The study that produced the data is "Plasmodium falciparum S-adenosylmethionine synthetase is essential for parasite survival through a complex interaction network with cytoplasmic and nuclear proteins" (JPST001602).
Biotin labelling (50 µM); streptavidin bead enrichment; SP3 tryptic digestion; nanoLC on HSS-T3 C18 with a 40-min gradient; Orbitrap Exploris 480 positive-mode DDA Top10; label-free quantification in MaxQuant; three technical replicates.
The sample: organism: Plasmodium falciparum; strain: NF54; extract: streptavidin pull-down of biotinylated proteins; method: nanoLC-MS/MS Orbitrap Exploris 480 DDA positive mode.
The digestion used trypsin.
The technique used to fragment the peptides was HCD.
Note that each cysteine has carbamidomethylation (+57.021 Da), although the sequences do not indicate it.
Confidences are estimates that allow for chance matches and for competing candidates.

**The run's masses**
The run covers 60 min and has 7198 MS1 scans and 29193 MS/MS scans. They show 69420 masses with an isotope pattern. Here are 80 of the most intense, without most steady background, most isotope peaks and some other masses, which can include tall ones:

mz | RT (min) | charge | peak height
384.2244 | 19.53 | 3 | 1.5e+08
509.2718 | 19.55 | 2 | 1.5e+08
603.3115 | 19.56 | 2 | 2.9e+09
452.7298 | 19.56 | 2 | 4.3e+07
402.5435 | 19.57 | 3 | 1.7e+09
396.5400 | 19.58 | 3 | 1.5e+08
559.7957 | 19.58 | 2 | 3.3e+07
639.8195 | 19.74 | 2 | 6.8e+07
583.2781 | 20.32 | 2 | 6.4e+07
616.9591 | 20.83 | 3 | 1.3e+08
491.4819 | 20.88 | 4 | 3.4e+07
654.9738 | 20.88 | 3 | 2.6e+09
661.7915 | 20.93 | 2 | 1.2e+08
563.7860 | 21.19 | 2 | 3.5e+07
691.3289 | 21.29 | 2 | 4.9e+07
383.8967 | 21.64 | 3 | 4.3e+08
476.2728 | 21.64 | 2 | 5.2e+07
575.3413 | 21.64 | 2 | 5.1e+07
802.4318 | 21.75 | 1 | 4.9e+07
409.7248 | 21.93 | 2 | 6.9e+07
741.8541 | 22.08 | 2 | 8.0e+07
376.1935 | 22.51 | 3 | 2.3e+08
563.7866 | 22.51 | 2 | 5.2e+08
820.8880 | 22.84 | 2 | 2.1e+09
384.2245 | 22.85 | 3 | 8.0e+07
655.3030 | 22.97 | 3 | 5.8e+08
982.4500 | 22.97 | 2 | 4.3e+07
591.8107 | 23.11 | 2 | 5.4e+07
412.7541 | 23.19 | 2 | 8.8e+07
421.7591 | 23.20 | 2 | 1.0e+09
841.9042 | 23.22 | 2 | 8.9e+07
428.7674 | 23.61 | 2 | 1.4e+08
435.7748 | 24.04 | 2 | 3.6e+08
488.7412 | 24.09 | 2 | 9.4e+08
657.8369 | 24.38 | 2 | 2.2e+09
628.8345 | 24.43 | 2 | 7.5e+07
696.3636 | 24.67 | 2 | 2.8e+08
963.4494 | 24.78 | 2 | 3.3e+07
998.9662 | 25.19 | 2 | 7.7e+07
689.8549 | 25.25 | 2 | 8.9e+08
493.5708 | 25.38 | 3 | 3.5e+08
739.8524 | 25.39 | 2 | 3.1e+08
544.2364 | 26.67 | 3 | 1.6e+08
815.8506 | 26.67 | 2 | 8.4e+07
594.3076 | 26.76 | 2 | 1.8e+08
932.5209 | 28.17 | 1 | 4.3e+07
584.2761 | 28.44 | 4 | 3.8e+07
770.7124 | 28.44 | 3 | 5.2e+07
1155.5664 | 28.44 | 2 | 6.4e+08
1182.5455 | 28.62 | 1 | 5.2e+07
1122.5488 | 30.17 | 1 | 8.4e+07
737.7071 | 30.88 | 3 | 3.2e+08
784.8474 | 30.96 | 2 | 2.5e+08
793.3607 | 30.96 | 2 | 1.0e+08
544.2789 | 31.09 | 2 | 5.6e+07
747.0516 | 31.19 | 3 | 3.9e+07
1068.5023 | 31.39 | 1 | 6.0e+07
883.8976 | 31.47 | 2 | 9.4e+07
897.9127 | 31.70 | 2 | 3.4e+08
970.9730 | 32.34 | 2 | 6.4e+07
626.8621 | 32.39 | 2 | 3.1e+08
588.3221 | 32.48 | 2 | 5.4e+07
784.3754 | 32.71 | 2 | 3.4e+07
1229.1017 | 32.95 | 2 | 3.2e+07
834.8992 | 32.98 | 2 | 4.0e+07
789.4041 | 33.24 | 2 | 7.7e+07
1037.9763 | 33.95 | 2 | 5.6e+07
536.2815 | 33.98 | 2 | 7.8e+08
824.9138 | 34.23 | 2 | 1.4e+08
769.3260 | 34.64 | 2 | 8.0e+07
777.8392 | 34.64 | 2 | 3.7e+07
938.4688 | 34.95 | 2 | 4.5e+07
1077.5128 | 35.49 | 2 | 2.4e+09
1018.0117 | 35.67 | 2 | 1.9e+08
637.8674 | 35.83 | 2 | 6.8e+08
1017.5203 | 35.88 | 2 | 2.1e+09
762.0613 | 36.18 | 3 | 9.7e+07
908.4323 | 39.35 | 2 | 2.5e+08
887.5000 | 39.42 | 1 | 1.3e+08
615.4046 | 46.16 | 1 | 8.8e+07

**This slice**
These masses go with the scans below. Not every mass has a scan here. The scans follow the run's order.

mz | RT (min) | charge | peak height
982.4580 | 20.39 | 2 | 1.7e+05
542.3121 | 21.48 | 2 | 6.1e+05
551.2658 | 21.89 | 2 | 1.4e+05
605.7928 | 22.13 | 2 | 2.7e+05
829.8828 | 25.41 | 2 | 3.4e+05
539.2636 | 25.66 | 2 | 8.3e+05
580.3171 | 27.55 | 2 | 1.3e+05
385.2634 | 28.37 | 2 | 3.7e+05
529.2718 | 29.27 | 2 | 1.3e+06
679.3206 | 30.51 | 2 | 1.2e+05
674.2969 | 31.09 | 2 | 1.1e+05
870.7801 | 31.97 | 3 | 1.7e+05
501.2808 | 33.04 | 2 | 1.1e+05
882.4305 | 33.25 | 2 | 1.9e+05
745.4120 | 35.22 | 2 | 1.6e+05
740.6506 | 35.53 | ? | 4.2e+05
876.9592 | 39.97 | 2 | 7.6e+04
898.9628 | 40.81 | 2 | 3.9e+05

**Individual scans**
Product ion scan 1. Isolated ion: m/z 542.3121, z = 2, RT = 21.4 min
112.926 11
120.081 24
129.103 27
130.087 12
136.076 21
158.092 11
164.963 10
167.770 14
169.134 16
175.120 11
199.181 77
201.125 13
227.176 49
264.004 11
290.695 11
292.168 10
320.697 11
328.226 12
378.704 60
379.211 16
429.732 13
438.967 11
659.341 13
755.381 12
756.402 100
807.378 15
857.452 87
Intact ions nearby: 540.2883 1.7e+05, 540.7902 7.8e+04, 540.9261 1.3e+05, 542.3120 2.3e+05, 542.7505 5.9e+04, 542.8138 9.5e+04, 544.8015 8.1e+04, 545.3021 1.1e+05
Explained peaks: 175.120 y1 | 659.341 y5 | 756.402 y6 | 378.704 y6²⁺ | 857.452 y7 | 227.176 b2 | 328.226 b3 | 158.092 y1-NH3 | 199.181 a2
ID: LITPEQVQR [very strong, 98%]

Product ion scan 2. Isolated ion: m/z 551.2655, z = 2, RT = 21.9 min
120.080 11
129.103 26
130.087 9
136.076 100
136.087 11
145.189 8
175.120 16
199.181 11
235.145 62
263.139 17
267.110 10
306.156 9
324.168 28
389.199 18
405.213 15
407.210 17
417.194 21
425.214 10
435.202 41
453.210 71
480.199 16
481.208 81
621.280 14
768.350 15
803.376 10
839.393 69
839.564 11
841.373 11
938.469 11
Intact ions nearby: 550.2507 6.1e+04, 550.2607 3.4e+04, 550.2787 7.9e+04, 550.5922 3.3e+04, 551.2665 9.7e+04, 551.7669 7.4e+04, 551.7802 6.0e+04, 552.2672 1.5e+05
Explained peaks: 175.120 y1 | 425.214 y3 | 839.393 y7 | 938.469 y8 | 263.139 b2 | 407.210 y3-H2O | 235.145 a2 | 136.076 imm. Y
ID: YVEDGLSYR [moderate, 70%]

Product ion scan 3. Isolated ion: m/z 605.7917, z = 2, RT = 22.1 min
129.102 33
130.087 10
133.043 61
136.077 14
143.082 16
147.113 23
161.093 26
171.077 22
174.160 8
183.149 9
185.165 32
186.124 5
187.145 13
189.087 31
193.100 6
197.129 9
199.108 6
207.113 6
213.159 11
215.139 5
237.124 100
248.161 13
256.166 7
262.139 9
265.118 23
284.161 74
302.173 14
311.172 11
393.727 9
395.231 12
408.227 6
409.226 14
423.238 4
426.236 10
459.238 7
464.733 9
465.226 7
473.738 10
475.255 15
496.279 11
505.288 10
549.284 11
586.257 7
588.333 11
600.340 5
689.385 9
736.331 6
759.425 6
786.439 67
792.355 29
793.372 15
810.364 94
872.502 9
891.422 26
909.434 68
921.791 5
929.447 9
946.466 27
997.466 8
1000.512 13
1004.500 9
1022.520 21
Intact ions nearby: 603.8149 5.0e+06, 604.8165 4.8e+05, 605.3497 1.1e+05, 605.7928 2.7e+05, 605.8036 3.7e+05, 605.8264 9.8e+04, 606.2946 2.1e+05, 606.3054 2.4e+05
Explained peaks: 147.113 y1 | 262.139 y2 | 475.255 y4 | 588.333 y5 | 689.385 y6 | 786.439 y7 | 393.727 y7²⁺ | 946.466 y8 | 473.738 y8²⁺ | 265.118 b2 | 736.331 b6 | 129.102 y1-H2O | 130.087 y1-NH3 | 929.447 y8-NH3 | 464.733 y8-H2O²⁺ | 465.226 y8-NH3²⁺ | 237.124 a2 | 426.236 internal PTIN | 133.043 imm. C(cam) | 136.077 imm. Y
ID: TYCPTINVDK [very strong, 99%]

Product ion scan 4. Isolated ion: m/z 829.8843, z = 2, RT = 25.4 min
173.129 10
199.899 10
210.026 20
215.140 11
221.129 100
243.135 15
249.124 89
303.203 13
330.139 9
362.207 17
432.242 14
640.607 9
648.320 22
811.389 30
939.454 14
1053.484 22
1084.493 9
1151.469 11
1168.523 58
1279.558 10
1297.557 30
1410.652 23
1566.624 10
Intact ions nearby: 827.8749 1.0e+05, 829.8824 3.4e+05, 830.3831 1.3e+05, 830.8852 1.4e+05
Explained peaks: 303.203 y3 | 432.242 y4 | 648.320 y6 | 811.389 y7 | 939.454 y8 | 1053.484 y9 | 1168.523 y10 | 1297.557 y11 | 1410.652 y12 | 249.124 b2 | 362.207 b3 | 1151.469 y10-NH3 | 1279.558 y11-H2O | 221.129 a2 | 215.140 internal LE-CO | 243.135 internal LE
ID: TFLEN(deam)NQYTDEGVK [strong, 90%] / TFLENN(deam)QYTDEGVK [very weak, 5%]
The doubt is over which residue is modified.

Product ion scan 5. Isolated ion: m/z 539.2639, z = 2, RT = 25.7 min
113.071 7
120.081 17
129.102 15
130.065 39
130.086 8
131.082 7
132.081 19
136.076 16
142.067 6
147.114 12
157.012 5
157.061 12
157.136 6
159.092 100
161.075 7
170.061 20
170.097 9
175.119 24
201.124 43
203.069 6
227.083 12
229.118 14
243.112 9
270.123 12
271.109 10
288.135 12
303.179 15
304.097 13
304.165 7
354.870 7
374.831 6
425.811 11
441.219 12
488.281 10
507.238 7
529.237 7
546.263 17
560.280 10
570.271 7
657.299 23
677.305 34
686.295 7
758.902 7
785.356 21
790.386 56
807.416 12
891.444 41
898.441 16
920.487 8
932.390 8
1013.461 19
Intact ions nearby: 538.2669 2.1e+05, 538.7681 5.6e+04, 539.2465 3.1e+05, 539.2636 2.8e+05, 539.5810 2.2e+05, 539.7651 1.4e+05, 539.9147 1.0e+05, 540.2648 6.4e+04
Explained peaks: 175.119 y1 | 303.179 y2 | 546.263 y4 | 677.305 y5 | 790.386 y6 | 891.444 y7 | 288.135 b2 | 529.237 y4-NH3 | 270.123 b2-H2O | 159.092 imm. W
ID: WTLMNEQR [very strong, 99%]

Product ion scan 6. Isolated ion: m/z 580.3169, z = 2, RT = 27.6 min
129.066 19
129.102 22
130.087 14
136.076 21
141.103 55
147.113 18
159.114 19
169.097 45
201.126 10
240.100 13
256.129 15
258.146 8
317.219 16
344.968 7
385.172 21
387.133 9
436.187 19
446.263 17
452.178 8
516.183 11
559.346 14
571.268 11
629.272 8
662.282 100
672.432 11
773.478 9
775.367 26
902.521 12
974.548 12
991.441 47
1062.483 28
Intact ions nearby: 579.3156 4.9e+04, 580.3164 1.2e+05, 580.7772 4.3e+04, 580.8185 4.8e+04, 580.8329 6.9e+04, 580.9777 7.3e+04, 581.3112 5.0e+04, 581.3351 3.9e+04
Explained peaks: 147.113 y1 | 317.219 y3 | 446.263 y4 | 559.346 y5 | 672.432 y6 | 773.478 y7 | 902.521 y8 | 129.102 y1-H2O | 130.087 y1-NH3 | 240.100 b2-H2O
ID: EQETLIEGLK [very strong, 99%]

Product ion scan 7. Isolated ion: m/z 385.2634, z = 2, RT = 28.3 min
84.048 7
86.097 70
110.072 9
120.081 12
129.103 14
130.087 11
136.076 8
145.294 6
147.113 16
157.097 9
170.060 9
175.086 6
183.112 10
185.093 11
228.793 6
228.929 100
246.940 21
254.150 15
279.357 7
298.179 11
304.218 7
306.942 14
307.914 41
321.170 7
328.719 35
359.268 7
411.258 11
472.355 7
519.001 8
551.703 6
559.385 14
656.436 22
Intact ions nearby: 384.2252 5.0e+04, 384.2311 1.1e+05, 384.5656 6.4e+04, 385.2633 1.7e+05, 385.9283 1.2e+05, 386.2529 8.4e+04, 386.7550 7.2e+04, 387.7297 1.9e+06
Explained peaks: 147.113 y1 | 359.268 y3 | 472.355 y4 | 559.385 y5 | 656.436 y6 | 328.719 y6²⁺ | 298.179 b3 | 411.258 b4 | 129.103 y1-H2O | 130.087 y1-NH3 | 86.097 imm. L/I
ID: LPSIIVK [very strong, 99%]

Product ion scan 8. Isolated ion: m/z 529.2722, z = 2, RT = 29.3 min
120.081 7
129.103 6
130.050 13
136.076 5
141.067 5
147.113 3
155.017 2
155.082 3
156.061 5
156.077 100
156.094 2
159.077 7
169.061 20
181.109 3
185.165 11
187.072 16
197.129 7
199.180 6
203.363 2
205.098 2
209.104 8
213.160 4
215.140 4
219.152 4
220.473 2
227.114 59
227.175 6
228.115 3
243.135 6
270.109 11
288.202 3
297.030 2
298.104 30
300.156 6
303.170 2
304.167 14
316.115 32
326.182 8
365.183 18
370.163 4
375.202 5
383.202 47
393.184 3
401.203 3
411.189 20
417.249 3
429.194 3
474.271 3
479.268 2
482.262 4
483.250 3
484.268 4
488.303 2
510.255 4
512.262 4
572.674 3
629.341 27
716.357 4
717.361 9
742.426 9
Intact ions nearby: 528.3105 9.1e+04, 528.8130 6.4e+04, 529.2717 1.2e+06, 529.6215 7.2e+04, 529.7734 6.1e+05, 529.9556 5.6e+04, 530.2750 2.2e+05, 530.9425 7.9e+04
Explained peaks: 156.077 y1 | 227.114 y2 | 326.182 y3 | 383.202 y4 | 629.341 y6 | 742.426 y7 | 187.072 b2 | 316.115 b3 | 429.194 b4 | 209.104 y2-H2O | 169.061 b2-H2O | 298.104 b3-H2O | 411.189 b4-H2O | 510.255 b5-H2O | 159.077 a2 | 401.203 a4 | 185.165 internal LV-CO | 205.098 internal FG | 213.160 internal LV | 215.140 internal EL-CO | 243.135 internal EL | 300.156 internal GEL | 304.167 internal VFG | 375.202 internal FGVA | 417.249 internal LVFG | 120.081 imm. F
ID: EGELVFGVAH [very strong, 99%]

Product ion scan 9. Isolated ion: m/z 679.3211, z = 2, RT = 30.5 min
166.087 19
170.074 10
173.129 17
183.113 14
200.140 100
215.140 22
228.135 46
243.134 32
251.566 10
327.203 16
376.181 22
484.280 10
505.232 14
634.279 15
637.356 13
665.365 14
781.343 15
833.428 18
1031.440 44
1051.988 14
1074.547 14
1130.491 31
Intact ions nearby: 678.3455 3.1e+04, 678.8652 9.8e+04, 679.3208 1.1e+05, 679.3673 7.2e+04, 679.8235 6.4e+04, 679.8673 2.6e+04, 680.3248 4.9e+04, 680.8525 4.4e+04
Explained peaks: 376.181 y3 | 505.232 y4 | 634.279 y5 | 781.343 y6 | 1031.440 y8 | 1130.491 y9 | 228.135 b2 | 327.203 b3 | 200.140 a2
ID: NLVSYFEENDK [very strong, 99%]

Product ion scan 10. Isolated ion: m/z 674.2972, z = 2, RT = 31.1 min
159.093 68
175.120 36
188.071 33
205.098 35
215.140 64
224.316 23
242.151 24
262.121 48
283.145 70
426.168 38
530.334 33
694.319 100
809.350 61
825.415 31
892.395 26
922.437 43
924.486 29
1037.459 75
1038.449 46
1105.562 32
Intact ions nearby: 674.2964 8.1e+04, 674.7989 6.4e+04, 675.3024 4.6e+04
Explained peaks: 175.120 y1 | 694.319 y6 | 809.350 y7 | 922.437 y8 | 1037.459 y9 | 426.168 b3 | 283.145 a2 | 205.098 internal GF
ID: FYDLDGFAEDR [very strong, 99%]

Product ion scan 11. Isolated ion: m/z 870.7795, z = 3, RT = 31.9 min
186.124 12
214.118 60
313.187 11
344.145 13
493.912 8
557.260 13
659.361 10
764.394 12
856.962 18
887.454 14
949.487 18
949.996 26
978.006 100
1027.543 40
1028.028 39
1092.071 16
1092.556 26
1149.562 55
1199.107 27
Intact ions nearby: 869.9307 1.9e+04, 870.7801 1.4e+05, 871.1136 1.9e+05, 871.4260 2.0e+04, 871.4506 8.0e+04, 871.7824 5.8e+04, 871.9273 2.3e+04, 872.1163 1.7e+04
Explained peaks: none made
ID: unidentified

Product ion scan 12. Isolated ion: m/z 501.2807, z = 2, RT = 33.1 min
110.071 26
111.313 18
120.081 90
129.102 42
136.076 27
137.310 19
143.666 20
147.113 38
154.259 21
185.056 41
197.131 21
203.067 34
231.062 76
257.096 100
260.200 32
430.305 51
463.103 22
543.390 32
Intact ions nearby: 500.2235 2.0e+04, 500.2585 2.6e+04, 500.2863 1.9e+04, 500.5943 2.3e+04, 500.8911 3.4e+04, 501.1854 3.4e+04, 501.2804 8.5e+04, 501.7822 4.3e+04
Explained peaks: 147.113 y1 | 260.200 y2 | 430.305 y4 | 543.390 y5 | 231.062 b2 | 129.102 y1-H2O | 203.067 a2
ID: DDDIIGIIK [very strong, 99%]

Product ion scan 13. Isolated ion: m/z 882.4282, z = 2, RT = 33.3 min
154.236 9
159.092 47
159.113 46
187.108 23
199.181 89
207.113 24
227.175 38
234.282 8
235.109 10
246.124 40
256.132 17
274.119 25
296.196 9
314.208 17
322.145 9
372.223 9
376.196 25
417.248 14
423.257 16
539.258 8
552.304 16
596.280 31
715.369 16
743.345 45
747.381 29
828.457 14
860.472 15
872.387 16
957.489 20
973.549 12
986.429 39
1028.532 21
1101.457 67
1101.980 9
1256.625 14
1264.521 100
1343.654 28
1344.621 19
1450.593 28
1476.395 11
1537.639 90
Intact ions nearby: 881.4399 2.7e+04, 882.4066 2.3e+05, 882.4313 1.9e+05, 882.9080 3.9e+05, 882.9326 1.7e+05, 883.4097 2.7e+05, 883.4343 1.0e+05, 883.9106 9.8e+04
Explained peaks: 423.257 y3 | 552.304 y4 | 715.369 y5 | 828.457 y6 | 957.489 y7 | 1028.532 y8 | 1256.625 y10 | 1343.654 y11 | 187.108 b2 | 256.132 b3-H2O | 159.113 a2
ID: SVSFSNNAELYEYIK [very strong, 99%]
Probably co-isolated: LISWYDNEFGYSNR, 2+, precursor 882.41. Ions: 227.175 b2 | 314.208 b3 | 376.196 y3 | 539.258 y4 | 596.280 y5 | 743.345 y6 | 872.387 y7 | 986.429 y8 | 1101.457 y9 | 1264.521 y10 | 1537.639 y12

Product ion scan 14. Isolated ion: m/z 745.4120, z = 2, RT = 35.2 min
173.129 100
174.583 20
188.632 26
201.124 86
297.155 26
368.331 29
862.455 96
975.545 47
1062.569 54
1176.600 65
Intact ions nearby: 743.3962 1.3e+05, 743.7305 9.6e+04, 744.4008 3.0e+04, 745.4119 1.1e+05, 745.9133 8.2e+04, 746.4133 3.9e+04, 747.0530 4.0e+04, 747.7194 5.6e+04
Explained peaks: 862.455 y8 | 975.545 y9 | 1062.569 y10 | 1176.600 y11 | 201.124 b2 | 173.129 a2
ID: SIINSIGTIESLDK [strong, 90%]

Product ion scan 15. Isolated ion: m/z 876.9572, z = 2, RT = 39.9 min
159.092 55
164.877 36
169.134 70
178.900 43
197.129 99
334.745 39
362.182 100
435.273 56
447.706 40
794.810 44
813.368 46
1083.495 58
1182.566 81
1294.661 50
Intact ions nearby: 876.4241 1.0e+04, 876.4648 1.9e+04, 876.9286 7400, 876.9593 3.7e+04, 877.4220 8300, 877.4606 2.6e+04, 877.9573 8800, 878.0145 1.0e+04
Explained peaks: 435.273 y3 | 1294.661 y11 | 197.129 b2 | 169.134 a2
ID: PVVYLVNMSEADFIR [weak, 50%]

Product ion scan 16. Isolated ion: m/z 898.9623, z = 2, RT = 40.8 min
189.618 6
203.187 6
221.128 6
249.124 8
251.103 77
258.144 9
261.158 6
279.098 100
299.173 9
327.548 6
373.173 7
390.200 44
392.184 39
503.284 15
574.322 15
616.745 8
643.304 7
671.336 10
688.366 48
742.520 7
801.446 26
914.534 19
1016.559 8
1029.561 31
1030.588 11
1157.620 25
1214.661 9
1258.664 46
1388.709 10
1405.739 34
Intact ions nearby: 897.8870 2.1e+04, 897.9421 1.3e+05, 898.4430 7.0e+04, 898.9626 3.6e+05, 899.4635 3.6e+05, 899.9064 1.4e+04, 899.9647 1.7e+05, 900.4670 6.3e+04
Explained peaks: 390.200 y3 | 503.284 y4 | 574.322 y5 | 688.366 y6 | 801.446 y7 | 914.534 y8 | 1029.561 y9 | 1157.620 y10 | 1258.664 y11 | 1405.739 y12 | 279.098 b2 | 392.184 b3 | 258.144 y2-H2O | 373.173 y3-NH3 | 671.336 y6-NH3 | 1388.709 y12-NH3 | 251.103 a2 | 221.128 internal FT-CO | 249.124 internal FT | 299.173 internal INA
ID: DYIFTQDLINAINEK [very strong, 99%]

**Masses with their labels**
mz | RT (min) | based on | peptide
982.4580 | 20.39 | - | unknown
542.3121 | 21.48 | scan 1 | LITPEQVQR
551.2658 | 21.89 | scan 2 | YVEDGLSYR (uncertain)
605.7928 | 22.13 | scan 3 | TYCPTINVDK
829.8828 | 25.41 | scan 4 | TFLEN(deam)NQYTDEGVK (site uncertain)
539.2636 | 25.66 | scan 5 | WTLMNEQR
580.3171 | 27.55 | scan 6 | EQETLIEGLK
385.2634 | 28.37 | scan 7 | LPSIIVK
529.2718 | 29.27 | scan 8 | EGELVFGVAH
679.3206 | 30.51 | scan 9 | NLVSYFEENDK
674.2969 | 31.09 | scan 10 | FYDLDGFAEDR
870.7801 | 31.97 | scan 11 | unknown
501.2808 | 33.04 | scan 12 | DDDIIGIIK
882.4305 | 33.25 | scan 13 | SVSFSNNAELYEYIK
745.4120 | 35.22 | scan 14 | SIINSIGTIESLDK
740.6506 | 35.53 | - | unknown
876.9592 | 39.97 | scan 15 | PVVYLVNMSEADFIR (only a guess)
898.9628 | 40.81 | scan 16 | DYIFTQDLINAINEK